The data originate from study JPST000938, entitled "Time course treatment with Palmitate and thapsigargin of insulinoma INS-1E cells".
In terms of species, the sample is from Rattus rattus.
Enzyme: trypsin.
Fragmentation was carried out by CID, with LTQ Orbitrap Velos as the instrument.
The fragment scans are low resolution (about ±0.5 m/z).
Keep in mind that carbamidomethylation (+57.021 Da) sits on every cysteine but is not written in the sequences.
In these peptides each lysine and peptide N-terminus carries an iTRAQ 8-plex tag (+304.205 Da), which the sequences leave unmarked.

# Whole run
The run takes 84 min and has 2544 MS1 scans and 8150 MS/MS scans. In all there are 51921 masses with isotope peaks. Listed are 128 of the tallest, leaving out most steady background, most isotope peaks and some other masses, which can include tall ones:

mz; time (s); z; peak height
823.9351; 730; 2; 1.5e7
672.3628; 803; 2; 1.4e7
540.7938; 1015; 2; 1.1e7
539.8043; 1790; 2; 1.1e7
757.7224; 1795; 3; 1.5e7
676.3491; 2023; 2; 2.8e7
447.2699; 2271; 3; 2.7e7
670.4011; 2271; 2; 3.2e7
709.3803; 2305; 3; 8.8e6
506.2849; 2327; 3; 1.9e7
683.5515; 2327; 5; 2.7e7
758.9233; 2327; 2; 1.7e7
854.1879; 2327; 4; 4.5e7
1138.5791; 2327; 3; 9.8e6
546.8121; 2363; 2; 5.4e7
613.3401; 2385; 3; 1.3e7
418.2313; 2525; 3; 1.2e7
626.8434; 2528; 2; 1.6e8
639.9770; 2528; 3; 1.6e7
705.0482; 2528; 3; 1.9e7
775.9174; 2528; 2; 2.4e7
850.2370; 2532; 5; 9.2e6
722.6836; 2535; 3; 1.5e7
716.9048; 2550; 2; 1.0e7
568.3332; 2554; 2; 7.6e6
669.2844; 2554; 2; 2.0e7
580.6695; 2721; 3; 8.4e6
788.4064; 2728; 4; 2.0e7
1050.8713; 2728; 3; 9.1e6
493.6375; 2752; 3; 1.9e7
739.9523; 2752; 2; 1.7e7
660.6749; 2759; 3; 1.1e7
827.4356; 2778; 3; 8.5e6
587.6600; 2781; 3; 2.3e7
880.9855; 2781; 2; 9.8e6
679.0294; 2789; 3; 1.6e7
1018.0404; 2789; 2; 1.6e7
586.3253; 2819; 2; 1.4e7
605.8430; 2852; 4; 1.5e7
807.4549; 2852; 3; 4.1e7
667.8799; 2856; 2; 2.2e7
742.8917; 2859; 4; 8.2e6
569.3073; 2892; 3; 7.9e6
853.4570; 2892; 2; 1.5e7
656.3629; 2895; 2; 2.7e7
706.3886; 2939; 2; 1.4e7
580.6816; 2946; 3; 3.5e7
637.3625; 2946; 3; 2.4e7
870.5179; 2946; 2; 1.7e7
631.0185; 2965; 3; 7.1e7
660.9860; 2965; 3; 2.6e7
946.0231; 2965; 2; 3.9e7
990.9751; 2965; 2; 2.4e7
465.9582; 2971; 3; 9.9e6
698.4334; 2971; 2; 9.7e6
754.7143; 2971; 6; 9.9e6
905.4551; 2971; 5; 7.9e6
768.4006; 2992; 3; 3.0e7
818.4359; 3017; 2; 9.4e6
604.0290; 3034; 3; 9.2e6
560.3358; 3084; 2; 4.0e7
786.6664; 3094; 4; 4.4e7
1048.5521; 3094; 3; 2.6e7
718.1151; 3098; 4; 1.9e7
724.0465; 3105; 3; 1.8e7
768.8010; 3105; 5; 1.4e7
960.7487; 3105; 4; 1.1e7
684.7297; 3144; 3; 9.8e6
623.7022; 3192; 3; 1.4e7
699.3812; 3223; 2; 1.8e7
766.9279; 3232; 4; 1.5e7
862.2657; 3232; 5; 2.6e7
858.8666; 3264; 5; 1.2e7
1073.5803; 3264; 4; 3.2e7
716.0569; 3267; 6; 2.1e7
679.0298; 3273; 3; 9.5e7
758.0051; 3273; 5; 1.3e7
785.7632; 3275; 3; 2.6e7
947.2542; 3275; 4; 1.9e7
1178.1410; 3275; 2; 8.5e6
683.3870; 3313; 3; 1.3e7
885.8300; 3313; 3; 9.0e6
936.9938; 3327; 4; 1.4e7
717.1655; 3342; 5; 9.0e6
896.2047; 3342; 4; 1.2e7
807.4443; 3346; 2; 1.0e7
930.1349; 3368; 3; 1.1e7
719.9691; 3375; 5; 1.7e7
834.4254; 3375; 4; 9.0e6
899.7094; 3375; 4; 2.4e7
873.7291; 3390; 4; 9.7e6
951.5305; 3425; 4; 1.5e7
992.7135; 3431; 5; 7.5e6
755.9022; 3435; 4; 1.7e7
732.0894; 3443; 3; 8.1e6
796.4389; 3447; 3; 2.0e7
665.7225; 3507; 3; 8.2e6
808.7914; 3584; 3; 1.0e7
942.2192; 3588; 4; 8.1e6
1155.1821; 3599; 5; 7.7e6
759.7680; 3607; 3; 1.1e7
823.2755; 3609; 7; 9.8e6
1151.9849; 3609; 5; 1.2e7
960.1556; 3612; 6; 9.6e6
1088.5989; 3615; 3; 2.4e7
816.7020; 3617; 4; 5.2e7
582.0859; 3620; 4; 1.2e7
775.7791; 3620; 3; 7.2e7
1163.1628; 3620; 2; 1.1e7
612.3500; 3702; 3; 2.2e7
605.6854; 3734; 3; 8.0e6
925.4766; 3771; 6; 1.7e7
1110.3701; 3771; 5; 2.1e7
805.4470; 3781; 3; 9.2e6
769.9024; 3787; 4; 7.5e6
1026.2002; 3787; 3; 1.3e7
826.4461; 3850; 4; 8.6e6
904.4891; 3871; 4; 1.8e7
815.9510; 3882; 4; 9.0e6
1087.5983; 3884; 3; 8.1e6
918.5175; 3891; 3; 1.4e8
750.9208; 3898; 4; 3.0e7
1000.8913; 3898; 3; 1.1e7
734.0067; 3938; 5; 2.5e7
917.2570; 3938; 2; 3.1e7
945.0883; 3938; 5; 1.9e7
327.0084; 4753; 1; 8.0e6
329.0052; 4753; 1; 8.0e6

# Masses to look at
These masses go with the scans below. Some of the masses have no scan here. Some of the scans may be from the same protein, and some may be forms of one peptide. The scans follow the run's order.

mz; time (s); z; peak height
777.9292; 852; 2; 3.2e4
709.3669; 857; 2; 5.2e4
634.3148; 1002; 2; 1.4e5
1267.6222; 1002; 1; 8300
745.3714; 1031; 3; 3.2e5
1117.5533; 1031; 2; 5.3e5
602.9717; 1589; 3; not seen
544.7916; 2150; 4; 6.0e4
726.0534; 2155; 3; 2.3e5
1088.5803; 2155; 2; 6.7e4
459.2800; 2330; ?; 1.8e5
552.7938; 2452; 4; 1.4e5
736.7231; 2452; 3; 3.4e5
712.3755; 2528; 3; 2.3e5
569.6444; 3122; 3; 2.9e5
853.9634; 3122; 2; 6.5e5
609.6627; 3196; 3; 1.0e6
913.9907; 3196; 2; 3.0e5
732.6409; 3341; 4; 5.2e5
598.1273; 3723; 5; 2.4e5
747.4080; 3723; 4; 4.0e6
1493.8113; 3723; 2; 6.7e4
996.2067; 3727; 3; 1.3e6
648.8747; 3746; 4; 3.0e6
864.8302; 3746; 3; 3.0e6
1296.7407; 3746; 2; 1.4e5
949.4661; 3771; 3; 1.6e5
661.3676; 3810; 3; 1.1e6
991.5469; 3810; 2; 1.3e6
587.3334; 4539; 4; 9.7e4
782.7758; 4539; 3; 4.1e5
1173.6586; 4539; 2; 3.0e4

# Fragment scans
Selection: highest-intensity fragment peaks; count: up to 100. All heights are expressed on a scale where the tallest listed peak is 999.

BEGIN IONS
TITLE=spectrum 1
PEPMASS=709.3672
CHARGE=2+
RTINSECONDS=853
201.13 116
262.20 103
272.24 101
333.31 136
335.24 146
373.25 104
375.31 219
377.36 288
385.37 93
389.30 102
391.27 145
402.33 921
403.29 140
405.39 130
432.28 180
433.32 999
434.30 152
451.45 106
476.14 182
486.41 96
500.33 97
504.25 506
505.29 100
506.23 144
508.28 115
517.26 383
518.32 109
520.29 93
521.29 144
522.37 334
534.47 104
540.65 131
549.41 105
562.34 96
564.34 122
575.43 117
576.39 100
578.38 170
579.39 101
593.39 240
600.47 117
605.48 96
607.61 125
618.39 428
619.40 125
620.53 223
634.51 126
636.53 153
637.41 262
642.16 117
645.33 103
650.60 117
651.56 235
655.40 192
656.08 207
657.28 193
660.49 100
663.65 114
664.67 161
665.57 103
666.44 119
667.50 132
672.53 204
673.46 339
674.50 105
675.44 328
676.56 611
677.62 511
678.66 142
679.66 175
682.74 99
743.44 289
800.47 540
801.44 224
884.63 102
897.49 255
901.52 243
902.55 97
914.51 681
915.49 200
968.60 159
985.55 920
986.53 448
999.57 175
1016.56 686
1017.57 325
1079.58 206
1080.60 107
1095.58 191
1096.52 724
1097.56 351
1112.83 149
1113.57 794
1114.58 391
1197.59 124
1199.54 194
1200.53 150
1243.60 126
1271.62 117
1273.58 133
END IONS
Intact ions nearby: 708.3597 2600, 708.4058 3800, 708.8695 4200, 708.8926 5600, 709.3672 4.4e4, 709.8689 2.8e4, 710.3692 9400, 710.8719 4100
Leading candidate: QANGPEDLNR
Est. probability: 0.99
Matched peaks:
ion	m/z
y2-NH3	272.24
y3	402.33
y3 isotope	403.29
a1	405.39
b1	433.32
b1 isotope	434.30
b2-H2O	486.41
y4-NH3	500.33
b2	504.25
b2 isotope	505.29
y4	517.26
y4 isotope	518.32
b3-H2O	600.47
b3	618.39
b3 isotope	619.40
b4	675.44
y6	743.44
y7	800.47
y7 isotope	801.44
y8-NH3	897.49
b6	901.52
b6 isotope	902.55
y8	914.51
y8 isotope	915.49
y9	985.55
y9 isotope	986.53
b7-NH3	999.57
b7	1016.56
b7 isotope	1017.57
b9	1243.60

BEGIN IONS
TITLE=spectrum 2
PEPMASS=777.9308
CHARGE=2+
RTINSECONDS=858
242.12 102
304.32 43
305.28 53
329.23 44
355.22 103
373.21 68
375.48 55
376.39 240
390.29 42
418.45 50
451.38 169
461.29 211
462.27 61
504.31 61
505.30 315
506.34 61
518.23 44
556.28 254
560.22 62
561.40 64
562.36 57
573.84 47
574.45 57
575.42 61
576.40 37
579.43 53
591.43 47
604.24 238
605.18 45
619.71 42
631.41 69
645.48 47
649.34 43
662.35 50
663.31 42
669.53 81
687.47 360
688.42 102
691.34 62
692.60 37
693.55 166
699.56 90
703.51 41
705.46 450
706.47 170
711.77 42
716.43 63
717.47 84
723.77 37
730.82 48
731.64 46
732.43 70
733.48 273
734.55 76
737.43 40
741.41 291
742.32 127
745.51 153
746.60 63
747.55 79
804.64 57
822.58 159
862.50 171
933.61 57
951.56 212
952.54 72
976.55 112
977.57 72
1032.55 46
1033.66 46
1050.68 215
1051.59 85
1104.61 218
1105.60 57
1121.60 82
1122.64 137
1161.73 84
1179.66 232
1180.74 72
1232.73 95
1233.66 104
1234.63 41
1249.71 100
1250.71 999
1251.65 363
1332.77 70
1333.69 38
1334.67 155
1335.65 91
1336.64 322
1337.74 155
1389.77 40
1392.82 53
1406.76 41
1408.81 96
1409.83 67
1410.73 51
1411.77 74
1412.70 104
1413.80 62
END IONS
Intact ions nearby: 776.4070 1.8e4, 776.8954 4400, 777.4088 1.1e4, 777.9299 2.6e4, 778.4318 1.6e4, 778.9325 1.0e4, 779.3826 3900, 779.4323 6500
Leading candidate: AEVEENQK
Est. probability: 0.99
Matched peaks:
ion	m/z
b1	376.39
y1	451.38
b2	505.30
b2 isotope	506.34
y2-H2O	561.40
y2	579.43
y3	693.55
a4	705.46
b4	733.48
b4 isotope	734.55
y4	822.58
b5	862.50
y5-H2O	933.61
y5	951.56
y5 isotope	952.54
b6	976.55
b6 isotope	977.57
y6-H2O	1032.55
y6-NH3	1033.66
y6	1050.68
y6 isotope	1051.59
b7	1104.61
b7 isotope	1105.60
y7-H2O	1161.73
y7	1179.66
y7 isotope	1180.74

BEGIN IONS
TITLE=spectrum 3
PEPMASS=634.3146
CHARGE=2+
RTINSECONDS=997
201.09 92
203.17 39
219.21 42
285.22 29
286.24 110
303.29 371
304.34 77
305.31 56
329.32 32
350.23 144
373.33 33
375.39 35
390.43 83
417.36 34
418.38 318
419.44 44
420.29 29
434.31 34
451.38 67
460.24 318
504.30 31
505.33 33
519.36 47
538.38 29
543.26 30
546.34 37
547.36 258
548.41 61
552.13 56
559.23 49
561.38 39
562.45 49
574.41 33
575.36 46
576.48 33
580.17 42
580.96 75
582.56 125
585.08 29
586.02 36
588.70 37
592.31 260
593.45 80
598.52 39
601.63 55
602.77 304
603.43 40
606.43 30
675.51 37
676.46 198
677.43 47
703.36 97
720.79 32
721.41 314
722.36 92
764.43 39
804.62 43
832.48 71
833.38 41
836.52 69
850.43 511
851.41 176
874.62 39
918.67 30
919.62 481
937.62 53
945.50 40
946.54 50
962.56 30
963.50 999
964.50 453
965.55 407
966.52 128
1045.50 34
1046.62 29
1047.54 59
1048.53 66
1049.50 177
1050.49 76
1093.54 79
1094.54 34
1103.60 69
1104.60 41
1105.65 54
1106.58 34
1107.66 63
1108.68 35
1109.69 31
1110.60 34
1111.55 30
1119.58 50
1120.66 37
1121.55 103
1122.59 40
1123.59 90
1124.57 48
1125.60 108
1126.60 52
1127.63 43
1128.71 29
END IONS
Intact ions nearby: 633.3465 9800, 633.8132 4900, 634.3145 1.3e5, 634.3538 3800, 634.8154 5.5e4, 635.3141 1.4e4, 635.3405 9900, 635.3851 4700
Leading candidate: LEECEQR
Est. probability: 0.99
Matched peaks:
ion	m/z
y2-H2O	285.22
y2-NH3	286.24
y2	303.29
a1	390.43
b1	418.38
b1 isotope	419.44
a2	519.36
b2	547.36
b2 isotope	548.41
y4-H2O	574.41
y4	592.31
y4 isotope	593.45
b3	676.46
b3 isotope	677.43
y5-H2O	703.36
y5	721.41
y5 isotope	722.36
y6-H2O	832.48
b4	836.52
y6	850.43
y6 isotope	851.41
b6	1093.54
b6 isotope	1094.54

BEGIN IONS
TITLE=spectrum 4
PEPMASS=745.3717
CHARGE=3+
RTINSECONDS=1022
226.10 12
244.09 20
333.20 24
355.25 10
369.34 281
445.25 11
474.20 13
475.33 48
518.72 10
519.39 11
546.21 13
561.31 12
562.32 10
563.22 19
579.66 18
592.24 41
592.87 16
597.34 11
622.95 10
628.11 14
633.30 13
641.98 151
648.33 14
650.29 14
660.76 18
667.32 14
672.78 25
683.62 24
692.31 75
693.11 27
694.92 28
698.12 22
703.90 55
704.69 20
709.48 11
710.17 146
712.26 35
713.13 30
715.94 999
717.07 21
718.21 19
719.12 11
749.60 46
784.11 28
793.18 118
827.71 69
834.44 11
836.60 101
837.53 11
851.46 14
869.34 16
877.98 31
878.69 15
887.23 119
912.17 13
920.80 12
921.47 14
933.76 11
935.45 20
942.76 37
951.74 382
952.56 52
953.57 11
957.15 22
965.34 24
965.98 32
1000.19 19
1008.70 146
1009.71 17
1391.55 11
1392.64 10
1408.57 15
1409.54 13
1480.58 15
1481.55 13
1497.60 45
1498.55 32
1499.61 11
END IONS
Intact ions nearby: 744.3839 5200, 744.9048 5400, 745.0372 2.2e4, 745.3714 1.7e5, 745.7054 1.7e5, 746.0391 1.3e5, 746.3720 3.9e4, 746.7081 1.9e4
Leading candidate: KPDSM(+15.99)VTNSSTENEA
Est. probability: 0.99
Matched peaks:
ion	m/z
y3	333.20
b1++	369.34
b3++	475.33
b5++	592.24
b6++	641.98
b7-H2O++	683.62
b14+++	715.94
b8++	749.60
b9-H2O++	784.11
b9++	793.18
b10++	836.60
b11-H2O++	877.98
b11++	887.23
b12++	951.74
b13++	1008.70
y14	1497.60
y14 isotope	1498.55

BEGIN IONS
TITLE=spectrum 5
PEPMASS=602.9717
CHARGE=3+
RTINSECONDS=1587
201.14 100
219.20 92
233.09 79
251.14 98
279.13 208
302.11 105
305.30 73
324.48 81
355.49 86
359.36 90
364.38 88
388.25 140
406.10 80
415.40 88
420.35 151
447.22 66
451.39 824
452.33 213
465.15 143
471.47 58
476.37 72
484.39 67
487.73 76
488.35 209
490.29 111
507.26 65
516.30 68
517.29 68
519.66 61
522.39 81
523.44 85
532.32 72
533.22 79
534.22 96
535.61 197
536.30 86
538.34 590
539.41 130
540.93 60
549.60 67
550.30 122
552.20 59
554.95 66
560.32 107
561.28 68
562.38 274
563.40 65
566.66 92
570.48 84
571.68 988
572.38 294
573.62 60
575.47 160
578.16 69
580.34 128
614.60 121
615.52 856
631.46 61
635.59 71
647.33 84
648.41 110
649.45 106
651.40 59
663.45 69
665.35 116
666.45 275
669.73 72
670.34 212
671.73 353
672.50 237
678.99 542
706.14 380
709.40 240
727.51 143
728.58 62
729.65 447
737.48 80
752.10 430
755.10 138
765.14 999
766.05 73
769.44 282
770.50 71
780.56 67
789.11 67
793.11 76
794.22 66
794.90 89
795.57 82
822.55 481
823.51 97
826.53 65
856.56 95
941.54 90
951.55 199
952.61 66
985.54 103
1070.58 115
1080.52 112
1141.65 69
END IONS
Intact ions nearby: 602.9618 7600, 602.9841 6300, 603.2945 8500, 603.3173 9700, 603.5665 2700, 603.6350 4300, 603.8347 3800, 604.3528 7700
Leading candidate: M(+15.99)QEIEEM(+15.99)EK
Est. probability: 0.99
Matched peaks:
ion	m/z
y3++	364.38
y1	451.39
b5++	476.37
b2-H2O or y2-H2O	562.38
b2 or y2	580.34
y7++ or b7++	614.60
b3	709.40
y3	727.51
y3 isotope	728.58
b4	822.55
b4 isotope	823.51
y4	856.56
b5	951.55
b5 isotope	952.61
y5	985.54
b6	1080.52

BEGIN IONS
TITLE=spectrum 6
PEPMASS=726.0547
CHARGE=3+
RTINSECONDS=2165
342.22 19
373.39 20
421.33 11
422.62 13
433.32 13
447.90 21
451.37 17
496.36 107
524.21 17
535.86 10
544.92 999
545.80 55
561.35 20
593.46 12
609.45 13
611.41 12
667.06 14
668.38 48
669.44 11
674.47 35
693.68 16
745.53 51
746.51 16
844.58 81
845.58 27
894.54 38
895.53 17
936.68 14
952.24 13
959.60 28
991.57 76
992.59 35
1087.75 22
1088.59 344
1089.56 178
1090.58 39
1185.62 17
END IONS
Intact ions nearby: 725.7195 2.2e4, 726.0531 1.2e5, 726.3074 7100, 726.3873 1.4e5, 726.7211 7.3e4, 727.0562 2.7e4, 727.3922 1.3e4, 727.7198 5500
Leading candidate: QQIAVDEPPPEGCK
Est. probability: 0.99
Matched peaks:
ion	m/z
y5++	447.90
y6++	496.36
y7++ or b7++	544.92
b2	561.35
y3	668.38
y3 isotope	669.44
b3	674.47
b4	745.53
b4 isotope	746.51
b5	844.58
b5 isotope	845.58
y5	894.54
y5 isotope	895.53
b6	959.60
y6	991.57
y6 isotope	992.59
y7	1088.59
y7 isotope	1089.56

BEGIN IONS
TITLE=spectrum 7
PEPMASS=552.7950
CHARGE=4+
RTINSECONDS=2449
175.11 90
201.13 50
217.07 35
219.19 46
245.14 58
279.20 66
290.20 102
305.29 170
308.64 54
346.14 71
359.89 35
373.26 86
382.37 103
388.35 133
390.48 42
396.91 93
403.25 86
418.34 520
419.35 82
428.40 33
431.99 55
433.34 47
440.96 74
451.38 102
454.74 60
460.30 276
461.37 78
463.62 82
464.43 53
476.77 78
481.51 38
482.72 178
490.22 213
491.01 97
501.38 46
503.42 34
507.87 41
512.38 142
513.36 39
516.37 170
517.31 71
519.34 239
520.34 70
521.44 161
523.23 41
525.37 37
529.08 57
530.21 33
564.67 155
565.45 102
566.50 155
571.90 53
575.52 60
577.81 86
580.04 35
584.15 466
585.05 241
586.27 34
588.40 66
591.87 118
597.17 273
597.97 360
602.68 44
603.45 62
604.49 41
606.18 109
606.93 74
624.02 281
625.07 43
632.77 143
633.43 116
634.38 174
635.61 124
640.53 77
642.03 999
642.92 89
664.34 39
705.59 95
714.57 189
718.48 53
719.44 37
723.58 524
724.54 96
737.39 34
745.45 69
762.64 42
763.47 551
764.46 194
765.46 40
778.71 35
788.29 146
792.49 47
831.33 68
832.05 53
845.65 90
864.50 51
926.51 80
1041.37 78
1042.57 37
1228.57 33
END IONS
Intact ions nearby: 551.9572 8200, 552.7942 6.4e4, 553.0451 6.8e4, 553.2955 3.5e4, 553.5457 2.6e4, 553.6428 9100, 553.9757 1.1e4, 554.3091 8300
Leading candidate: LTDEYDSTKSGLDR
Est. probability: 0.99
Matched peaks:
ion	m/z
y1	175.11
y2	290.20
b4++	382.37
y3	403.25
b1	418.34
b1 isotope	419.35
y4	460.30
y4 isotope	461.37
y10+++	482.72
b2-H2O	501.38
b2	519.34
b2 isotope	520.34
b6++	521.44
y8++	584.15
y13+++	597.97
b3	634.38
y9++	642.03
y10-H2O++	714.57
y10++	723.58
b4-H2O	745.45
b4	763.47
b4 isotope	764.46
y11++	788.29
y12++	845.65
b5	926.51

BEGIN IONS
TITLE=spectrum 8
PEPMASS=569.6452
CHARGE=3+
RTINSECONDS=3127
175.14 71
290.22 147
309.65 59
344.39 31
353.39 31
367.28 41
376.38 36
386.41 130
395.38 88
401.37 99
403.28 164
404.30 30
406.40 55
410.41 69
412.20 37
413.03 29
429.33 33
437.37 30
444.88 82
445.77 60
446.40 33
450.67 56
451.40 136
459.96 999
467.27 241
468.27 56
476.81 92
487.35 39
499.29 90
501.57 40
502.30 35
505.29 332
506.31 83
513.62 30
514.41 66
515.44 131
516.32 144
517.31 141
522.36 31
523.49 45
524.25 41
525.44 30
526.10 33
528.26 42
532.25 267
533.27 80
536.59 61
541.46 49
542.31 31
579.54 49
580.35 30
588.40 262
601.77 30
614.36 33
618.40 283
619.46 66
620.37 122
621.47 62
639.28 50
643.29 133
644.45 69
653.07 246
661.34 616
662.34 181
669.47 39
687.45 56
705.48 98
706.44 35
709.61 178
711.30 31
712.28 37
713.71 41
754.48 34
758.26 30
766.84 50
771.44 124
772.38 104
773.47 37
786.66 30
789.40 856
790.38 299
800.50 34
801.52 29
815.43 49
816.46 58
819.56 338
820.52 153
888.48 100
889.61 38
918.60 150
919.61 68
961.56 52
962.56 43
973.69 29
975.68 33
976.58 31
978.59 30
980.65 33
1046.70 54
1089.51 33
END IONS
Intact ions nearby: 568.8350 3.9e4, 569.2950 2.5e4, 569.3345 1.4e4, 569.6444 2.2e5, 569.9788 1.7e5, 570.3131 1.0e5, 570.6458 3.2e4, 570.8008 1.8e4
Leading candidate: TVLSNVQEELDR
Est. probability: 0.99
Matched peaks:
ion	m/z
y1	175.14
y2	290.22
y6-H2O++	386.41
y6++	395.38
y3	403.28
y3 isotope	404.30
b1	406.40
y7++	444.88
b6++	459.96
b2-H2O	487.35
b2	505.29
b2 isotope	506.31
y4	532.25
y4 isotope	533.27
b8++	588.40
b3	618.40
b3 isotope	619.46
y5-H2O	643.29
y5-H2O isotope	644.45
b9++	653.07
y5	661.34
y5 isotope	662.34
b4-H2O	687.45
b4	705.48
b4 isotope	706.44
b10++	709.61
y6	789.40
y6 isotope	790.38
b5	819.56
b5 isotope	820.52
y7	888.48
y7 isotope	889.61
b6	918.60
b6 isotope	919.61
b7	1046.70
y9	1089.51

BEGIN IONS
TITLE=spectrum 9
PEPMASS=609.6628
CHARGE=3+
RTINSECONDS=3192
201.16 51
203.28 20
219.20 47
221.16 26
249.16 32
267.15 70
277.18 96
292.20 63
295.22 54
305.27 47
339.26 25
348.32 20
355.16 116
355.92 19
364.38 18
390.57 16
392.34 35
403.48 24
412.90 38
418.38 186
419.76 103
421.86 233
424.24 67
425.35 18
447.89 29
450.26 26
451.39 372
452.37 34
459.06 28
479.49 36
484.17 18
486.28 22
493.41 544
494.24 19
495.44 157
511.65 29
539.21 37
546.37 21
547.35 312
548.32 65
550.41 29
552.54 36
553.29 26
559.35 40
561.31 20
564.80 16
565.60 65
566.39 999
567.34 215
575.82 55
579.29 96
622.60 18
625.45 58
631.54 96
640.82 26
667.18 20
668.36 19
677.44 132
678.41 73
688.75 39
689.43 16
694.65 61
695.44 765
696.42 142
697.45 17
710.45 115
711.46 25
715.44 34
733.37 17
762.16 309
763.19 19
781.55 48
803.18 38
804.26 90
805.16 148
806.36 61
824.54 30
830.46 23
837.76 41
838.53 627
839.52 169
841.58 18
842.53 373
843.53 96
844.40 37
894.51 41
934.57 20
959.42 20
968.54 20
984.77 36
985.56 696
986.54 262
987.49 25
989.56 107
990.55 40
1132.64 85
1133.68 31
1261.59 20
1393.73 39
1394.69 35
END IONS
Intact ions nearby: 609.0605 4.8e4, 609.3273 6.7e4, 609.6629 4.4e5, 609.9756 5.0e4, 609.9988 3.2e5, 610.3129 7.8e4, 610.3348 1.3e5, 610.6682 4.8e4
Leading candidate: IEYQFFEDK
Est. probability: 0.99
Matched peaks:
ion	m/z
y3++	348.32
b1	418.38
b4++	419.76
y4++	421.86
y1	451.39
y1 isotope	452.37
b5++	493.41
y5++	495.44
b2	547.35
y6++	559.35
y2	566.39
y2 isotope	567.34
b7++	631.54
y7++	640.82
y3-H2O	677.44
y3	695.44
y3 isotope	696.42
b3	710.45
b3 isotope	711.46
y4-H2O	824.54
b4	838.53
b4 isotope	839.52
y4	842.53
y4 isotope	843.53
b5-NH3	968.54
b5	985.56
b5 isotope	986.54
y5	989.56
y5 isotope	990.55
b6	1132.64
b6 isotope	1133.68

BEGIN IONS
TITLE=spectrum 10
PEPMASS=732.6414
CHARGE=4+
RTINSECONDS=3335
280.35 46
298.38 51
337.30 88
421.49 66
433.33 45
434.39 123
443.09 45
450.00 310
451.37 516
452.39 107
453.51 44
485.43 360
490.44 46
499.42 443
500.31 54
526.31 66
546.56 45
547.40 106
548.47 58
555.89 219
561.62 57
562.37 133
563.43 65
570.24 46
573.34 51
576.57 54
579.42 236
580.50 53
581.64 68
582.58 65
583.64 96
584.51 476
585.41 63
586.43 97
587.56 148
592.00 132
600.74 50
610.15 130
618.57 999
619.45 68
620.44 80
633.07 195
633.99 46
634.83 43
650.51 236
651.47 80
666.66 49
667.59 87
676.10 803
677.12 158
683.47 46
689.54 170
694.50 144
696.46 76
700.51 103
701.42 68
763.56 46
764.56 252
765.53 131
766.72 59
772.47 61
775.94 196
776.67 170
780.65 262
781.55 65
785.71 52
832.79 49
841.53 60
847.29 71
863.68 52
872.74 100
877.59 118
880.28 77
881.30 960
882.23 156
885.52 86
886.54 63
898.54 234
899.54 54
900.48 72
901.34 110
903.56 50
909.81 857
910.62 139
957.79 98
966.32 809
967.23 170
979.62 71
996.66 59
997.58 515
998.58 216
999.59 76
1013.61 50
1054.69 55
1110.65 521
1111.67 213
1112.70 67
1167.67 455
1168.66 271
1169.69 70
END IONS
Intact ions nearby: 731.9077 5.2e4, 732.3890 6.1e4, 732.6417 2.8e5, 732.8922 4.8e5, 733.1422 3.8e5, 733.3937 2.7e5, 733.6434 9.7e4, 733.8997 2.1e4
Leading candidate: ELM(+31.99)MGVLGPLSIDPNM(+15.99)LNAQK
Est. probability: 0.40
Runners-up: ELMM(+31.99)GVLGPLSIDPNM(+15.99)LNAQK, probability 0.35; ELM(+31.99)MGVLGPLSIDP(+15.99)NMLNAQK, probability 0.15
Matched peaks, taking the likeliest candidate:
ion	m/z
y1-H2O	433.33
b1 or y1-NH3	434.39
b5++	450.00
y1	451.37
y1 isotope	452.39
b6++	499.42
b2	547.40
y2-NH3	562.37
y2-NH3 isotope	563.43
y2	579.42
y2 isotope	580.50
b8++	584.51
y8++	618.57
b9++	633.07
y3	650.51
y3 isotope	651.47
y9++	676.10
b10++	689.54
y4	764.56
y4 isotope	765.53
y11++	775.94
b12-H2O++	780.65
b4	841.53
y5	877.59
y13++	881.30
b5	898.54
b5 isotope	899.54
y14++	909.81
y15++	966.32
b6-H2O	979.62
b6	997.58
b6 isotope	998.58
b7	1110.65
b7 isotope	1111.67
b8	1167.67
b8 isotope	1168.66

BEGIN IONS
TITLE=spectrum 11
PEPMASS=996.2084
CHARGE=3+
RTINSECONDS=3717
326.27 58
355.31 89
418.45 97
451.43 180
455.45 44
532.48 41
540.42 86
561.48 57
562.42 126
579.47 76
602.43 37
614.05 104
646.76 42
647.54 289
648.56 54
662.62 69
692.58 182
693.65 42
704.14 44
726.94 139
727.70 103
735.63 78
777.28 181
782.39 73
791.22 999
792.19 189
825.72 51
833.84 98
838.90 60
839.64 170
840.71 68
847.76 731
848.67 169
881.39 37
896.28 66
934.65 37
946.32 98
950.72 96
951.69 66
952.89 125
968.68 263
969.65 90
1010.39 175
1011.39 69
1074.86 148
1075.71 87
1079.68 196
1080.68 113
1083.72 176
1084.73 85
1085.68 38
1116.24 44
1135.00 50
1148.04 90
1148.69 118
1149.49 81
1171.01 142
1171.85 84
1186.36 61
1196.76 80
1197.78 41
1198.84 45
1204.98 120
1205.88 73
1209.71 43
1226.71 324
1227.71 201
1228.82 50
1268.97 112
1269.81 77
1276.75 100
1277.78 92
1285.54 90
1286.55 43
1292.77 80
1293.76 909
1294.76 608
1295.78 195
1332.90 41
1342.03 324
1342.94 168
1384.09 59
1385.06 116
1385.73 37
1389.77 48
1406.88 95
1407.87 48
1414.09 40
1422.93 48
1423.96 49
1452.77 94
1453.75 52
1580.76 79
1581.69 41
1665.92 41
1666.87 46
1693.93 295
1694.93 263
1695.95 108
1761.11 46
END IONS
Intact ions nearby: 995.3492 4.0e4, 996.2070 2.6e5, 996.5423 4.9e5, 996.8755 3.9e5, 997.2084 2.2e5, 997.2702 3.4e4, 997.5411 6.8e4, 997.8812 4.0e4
Leading candidate: INDRFEFPEQLPLDEFLQK
Est. probability: 0.99
Matched peaks:
ion	m/z
b1	418.45
y1	451.43
b2	532.48
b6++	540.42
y2-H2O	561.48
y2-NH3	562.42
y2	579.47
b7++	614.05
b3 or y8++	647.54
b8++	662.62
y3	692.58
y3 isotope	693.65
y9++	704.14
b9++	726.94
b10++	791.22
y4	839.64
y4 isotope	840.71
b11++	847.76
b12++	896.28
b5	950.72
b13++	952.89
y5	968.68
y5 isotope	969.65
b14++ or y14-H2O++	1010.39
b15++	1074.86
b6	1079.68
b6 isotope	1080.68
y6	1083.72
y6 isotope	1084.73
b16++	1148.04
y16++	1171.01
y7	1196.76
y7 isotope	1197.78
b17++	1204.98
b7-NH3	1209.71
b7	1226.71
b7 isotope	1227.71
b18++	1268.97
y18++	1285.54
y8	1293.76
y8 isotope	1294.76
y9	1406.88
y9 isotope	1407.87
b9	1452.77
b9 isotope	1453.75
b10	1580.76
b10 isotope	1581.69
b11	1693.93
b11 isotope	1694.93
y12	1761.11

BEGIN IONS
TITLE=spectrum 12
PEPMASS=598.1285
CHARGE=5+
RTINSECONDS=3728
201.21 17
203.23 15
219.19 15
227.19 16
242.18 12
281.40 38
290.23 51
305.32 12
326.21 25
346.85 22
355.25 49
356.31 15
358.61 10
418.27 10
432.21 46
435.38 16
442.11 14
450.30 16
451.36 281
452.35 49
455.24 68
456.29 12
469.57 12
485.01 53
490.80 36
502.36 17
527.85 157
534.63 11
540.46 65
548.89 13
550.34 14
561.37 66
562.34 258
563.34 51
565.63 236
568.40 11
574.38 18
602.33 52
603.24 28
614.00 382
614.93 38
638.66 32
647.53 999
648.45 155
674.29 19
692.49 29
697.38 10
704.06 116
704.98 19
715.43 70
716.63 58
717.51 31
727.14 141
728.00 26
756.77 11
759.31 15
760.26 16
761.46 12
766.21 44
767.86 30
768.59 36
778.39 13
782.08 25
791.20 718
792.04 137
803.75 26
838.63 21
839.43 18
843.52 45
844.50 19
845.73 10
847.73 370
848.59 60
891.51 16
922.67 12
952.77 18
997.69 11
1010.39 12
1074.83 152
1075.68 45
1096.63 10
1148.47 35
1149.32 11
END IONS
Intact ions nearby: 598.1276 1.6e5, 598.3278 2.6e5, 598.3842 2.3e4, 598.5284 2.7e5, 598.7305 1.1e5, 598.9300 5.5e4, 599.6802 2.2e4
Same neutral mass as scan 11, at another charge and at about the same time. Recurring here: that scan's b7++, b9++, b10++, b11++, b15++, y1, y3 and y9++.
Leading candidate: INDRFEFPEQLPLDEFLQK
Est. probability: 0.99
Matched peaks:
ion	m/z
y2++	290.23
y3++	346.85
y1	451.36
y1 isotope	452.35
y5++	485.01
b6++	540.46
y2-H2O	561.37
y2-NH3	562.34
y2-NH3 isotope	563.34
b7++	614.00
b3 or y8++	647.53
y3	692.49
y9++	704.06
b9++	727.14
y10++	767.86
b10++	791.20
b11++	847.73
b15++	1074.83

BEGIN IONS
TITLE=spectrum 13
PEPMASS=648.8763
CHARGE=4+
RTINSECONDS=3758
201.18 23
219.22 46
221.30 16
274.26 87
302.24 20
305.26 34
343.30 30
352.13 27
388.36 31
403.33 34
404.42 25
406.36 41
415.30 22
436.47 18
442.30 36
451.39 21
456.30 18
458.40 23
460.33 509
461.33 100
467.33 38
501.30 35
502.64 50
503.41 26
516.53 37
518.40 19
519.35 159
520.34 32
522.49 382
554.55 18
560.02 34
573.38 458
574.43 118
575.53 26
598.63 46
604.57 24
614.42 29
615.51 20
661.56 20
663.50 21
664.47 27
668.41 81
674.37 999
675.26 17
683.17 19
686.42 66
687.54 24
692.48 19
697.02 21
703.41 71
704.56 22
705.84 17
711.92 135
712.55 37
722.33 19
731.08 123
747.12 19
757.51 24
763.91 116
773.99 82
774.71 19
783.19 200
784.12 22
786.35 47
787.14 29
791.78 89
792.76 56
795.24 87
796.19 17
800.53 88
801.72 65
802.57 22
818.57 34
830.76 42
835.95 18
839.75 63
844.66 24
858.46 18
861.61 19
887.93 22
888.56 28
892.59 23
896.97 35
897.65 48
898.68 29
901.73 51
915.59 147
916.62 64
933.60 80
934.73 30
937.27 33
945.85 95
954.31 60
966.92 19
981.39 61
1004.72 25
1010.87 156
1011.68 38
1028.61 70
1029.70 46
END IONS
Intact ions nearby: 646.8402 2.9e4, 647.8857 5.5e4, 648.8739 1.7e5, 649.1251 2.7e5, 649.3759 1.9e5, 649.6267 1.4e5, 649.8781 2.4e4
Leading candidate: TLLADDAQKLDNLLGEVR
Est. probability: 0.99
Matched peaks:
ion	m/z
y2	274.26
y3	403.33
b1	406.36
y4-H2O	442.30
y4	460.33
y4 isotope	461.33
b2	519.35
b2 isotope	520.34
y5	573.38
y5 isotope	574.43
b3-H2O	614.42
y6-H2O	668.41
y6	686.42
y6 isotope	687.54
y10++	731.08
b9-H2O++	773.99
b9++	783.19
y11++	795.24
y7	800.53
b5	818.57
y8	915.59
y8 isotope	916.62
b6	933.60
b6 isotope	934.73
y14++	945.85
b13++	1010.87
y9	1028.61
y9 isotope	1029.70

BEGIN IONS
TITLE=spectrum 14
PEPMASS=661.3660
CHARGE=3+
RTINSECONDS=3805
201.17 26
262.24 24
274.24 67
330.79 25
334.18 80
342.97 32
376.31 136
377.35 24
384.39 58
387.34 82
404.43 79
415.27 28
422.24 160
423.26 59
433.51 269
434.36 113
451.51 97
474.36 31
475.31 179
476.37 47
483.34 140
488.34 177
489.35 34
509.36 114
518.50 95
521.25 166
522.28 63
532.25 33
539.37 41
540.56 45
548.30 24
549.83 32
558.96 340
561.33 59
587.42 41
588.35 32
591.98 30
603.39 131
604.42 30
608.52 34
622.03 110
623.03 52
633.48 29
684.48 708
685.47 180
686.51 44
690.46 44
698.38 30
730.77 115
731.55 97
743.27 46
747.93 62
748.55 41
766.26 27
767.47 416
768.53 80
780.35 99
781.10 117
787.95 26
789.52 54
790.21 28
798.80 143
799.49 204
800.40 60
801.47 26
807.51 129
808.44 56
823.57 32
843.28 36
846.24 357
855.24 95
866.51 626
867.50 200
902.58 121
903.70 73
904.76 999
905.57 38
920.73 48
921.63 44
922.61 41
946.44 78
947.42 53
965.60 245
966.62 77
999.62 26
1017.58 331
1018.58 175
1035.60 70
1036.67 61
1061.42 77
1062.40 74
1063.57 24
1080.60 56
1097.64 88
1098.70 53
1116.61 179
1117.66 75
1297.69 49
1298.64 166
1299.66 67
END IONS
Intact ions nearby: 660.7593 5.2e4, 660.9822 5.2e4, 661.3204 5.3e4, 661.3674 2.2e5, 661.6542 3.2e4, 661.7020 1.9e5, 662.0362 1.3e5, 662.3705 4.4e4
Leading candidate: AYDLVVDW(+31.99)PVTLVR
Est. probability: 0.90
Matched peaks:
ion	m/z
y2	274.24
b1	376.31
b1 isotope	377.35
y3	387.34
b6++	483.34
y4	488.34
y4 isotope	489.35
y8++	509.36
b2-H2O	521.25
b2-H2O isotope	522.28
b2	539.37
y9++	558.96
y5	587.42
y10++	608.52
y6	684.48
y6 isotope	685.47
b9++	698.38
b10++	747.93
b4	767.47
b4 isotope	768.53
b11++	798.80
b12-H2O++	846.24
b12++	855.24
b5	866.51
b5 isotope	867.50
y7	902.58
y7 isotope	903.70
b13++	904.76
b6	965.60
b6 isotope	966.62
y8	1017.58
y8 isotope	1018.58
b7	1080.60
y9	1116.61
y9 isotope	1117.66
b8	1298.64
b8 isotope	1299.66

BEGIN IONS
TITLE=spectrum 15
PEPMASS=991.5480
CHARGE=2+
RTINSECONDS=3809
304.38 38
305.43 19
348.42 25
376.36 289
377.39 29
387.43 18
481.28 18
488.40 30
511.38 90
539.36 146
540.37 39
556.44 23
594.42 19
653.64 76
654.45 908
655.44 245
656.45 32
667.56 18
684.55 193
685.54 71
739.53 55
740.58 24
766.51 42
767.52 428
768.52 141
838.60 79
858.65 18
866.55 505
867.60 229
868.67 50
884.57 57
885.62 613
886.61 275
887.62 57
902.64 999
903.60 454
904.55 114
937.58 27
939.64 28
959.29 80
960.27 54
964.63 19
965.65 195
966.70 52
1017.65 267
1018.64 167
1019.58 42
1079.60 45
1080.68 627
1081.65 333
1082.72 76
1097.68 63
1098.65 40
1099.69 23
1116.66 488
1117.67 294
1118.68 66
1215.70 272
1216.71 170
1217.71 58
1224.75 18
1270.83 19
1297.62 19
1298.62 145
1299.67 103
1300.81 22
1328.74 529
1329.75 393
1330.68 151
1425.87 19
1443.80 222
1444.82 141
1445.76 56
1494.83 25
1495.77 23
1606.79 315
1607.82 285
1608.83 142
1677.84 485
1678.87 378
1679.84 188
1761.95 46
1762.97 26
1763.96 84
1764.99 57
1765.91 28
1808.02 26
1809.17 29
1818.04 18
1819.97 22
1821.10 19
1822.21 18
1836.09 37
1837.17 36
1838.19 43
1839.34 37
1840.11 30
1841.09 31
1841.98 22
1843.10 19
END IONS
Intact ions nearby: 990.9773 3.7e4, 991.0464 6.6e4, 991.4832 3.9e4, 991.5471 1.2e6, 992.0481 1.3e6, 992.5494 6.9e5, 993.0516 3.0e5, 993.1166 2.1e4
The same neutral mass as scan 14, at another charge and at about the same time. Shared peaks include that scan's b7, b8, y3, y4, y6, y7, y8 and y9.
Leading candidate: AYDLVVDW(+31.99)PVTLVR
Est. probability: 0.90
Matched peaks:
ion	m/z
a1	348.42
b1	376.36
b1 isotope	377.39
y3	387.43
y4	488.40
a2	511.38
b2	539.36
b2 isotope	540.37
b3	654.45
b3 isotope	655.44
y6	684.55
y6 isotope	685.54
a4	739.53
b4	767.52
b4 isotope	768.52
a5	838.60
b5	866.55
b5 isotope	867.60
y7-H2O	884.57
y7	902.64
y7 isotope	903.60
a6	937.58
b6	965.65
b6 isotope	966.70
y8	1017.65
y8 isotope	1018.64
b7	1080.68
b7 isotope	1081.65
y9	1116.66
y9 isotope	1117.67
y10	1215.70
y10 isotope	1216.71
b8	1298.62
b8 isotope	1299.67
y11	1328.74
y11 isotope	1329.75
y12-H2O	1425.87
y12	1443.80
y12 isotope	1444.82
b10	1494.83
b10 isotope	1495.77
y13	1606.79
y13 isotope	1607.82
b13	1808.02
b13 isotope	1809.17

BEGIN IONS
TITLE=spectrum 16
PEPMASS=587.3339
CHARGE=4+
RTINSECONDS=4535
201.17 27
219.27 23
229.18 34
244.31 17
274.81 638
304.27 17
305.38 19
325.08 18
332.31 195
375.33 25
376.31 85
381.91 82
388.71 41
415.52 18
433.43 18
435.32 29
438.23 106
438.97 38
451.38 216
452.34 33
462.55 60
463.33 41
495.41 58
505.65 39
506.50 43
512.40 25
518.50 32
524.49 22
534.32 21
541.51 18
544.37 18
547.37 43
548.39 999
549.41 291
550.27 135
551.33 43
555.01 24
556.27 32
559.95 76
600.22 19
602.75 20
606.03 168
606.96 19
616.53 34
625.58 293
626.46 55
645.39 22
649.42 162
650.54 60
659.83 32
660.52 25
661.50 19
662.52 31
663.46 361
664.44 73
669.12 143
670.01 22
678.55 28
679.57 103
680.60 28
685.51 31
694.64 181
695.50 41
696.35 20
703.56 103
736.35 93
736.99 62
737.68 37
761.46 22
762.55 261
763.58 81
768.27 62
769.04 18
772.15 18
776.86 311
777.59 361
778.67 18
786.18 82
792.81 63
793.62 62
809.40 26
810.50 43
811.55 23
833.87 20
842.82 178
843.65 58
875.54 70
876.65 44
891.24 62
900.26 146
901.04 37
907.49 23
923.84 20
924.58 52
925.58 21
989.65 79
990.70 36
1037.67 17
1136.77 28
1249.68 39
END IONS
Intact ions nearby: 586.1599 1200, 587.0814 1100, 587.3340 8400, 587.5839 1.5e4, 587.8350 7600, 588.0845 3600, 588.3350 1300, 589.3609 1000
Leading candidate: GEGTLNLPWDQPALVK
Est. probability: 0.98
Matched peaks:
ion	m/z
b3++	274.81
y3++	332.31
b5++	381.91
y1	451.38
y1 isotope	452.34
b3	548.39
b3 isotope	549.41
b4	649.42
b4 isotope	650.54
y3	663.46
y3 isotope	664.44
y9++	679.57
b10++	694.64
y10++	736.35
b5	762.55
b5 isotope	763.58
b13++	842.82
y13++	900.26
b7	989.65
b7 isotope	990.70

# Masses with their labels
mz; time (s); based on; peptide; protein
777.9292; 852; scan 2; AEVEENQK; Uggt1
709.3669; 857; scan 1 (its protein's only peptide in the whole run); QANGPEDLNR; Dstn (rests on one peptide)
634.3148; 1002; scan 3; LEECEQR; Macf1
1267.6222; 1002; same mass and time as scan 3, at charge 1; LEECEQR; Macf1
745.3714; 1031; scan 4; KPDSM(+15.99)VTNSSTENEA; Dync1li2
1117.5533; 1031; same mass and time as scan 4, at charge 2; KPDSM(+15.99)VTNSSTENEA; Dync1li2
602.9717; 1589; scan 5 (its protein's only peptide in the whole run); M(+15.99)QEIEEM(+15.99)EK; Srpk1 (rests on one peptide)
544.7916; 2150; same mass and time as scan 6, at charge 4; QQIAVDEPPPEGCK; Uggt1
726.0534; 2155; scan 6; QQIAVDEPPPEGCK; Uggt1
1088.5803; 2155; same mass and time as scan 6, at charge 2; QQIAVDEPPPEGCK; Uggt1
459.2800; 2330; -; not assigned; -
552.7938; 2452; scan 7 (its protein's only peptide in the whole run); LTDEYDSTKSGLDR; Scg3 (rests on one peptide)
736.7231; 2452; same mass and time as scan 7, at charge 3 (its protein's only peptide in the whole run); LTDEYDSTKSGLDR; Scg3 (rests on one peptide)
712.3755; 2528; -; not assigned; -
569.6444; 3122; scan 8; TVLSNVQEELDR; Dync1li2
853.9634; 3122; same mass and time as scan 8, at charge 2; TVLSNVQEELDR; Dync1li2
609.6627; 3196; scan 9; IEYQFFEDK; Uggt1
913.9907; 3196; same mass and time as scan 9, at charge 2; IEYQFFEDK; Uggt1
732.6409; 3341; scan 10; ELM(+31.99)MGVLGPLSIDPNM(+15.99)LNAQK (site uncertain); Macf1
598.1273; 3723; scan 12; INDRFEFPEQLPLDEFLQK; Usp7
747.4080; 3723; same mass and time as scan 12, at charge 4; INDRFEFPEQLPLDEFLQK; Usp7
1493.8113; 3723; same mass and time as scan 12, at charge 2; INDRFEFPEQLPLDEFLQK; Usp7
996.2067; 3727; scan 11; INDRFEFPEQLPLDEFLQK; Usp7
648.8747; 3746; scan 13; TLLADDAQKLDNLLGEVR; Macf1
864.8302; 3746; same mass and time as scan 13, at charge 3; TLLADDAQKLDNLLGEVR; Macf1
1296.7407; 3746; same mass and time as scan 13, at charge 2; TLLADDAQKLDNLLGEVR; Macf1
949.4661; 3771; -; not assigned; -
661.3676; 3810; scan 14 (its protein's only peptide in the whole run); AYDLVVDW(+31.99)PVTLVR; Ndufb10 (rests on one peptide)
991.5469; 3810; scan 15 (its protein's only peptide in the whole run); AYDLVVDW(+31.99)PVTLVR; Ndufb10 (rests on one peptide)
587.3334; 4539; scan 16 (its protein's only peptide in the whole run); GEGTLNLPWDQPALVK; Itih6 (rests on one peptide)
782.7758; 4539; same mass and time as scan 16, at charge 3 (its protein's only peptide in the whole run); GEGTLNLPWDQPALVK; Itih6 (rests on one peptide)
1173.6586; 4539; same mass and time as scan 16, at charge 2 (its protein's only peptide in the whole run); GEGTLNLPWDQPALVK; Itih6 (rests on one peptide)

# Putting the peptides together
- Scans 2, 6 and 9: 3 peptides of UDP-glucose:glycoprotein glucosyltransferase 1 (Uggt1, Q9JLA3, Rattus norvegicus). These scans cover residues 135-148, 371-378 and 964-972 of its 1551 residues.
- Scans 3, 10 and 13: 3 peptides of Microtubule-actin cross-linking factor 1 (Macf1, D3ZHV2, Rattus norvegicus). These scans cover residues 1060-1066, 2530-2550 and 4664-4681 of its 5430 residues.
- Scans 4 and 8: 2 peptides of Cytoplasmic dynein 1 light intermediate chain 2 (Dync1li2, Q62698, Rattus norvegicus). These scans cover residues 468-479 and 483-497 of its 497 residues.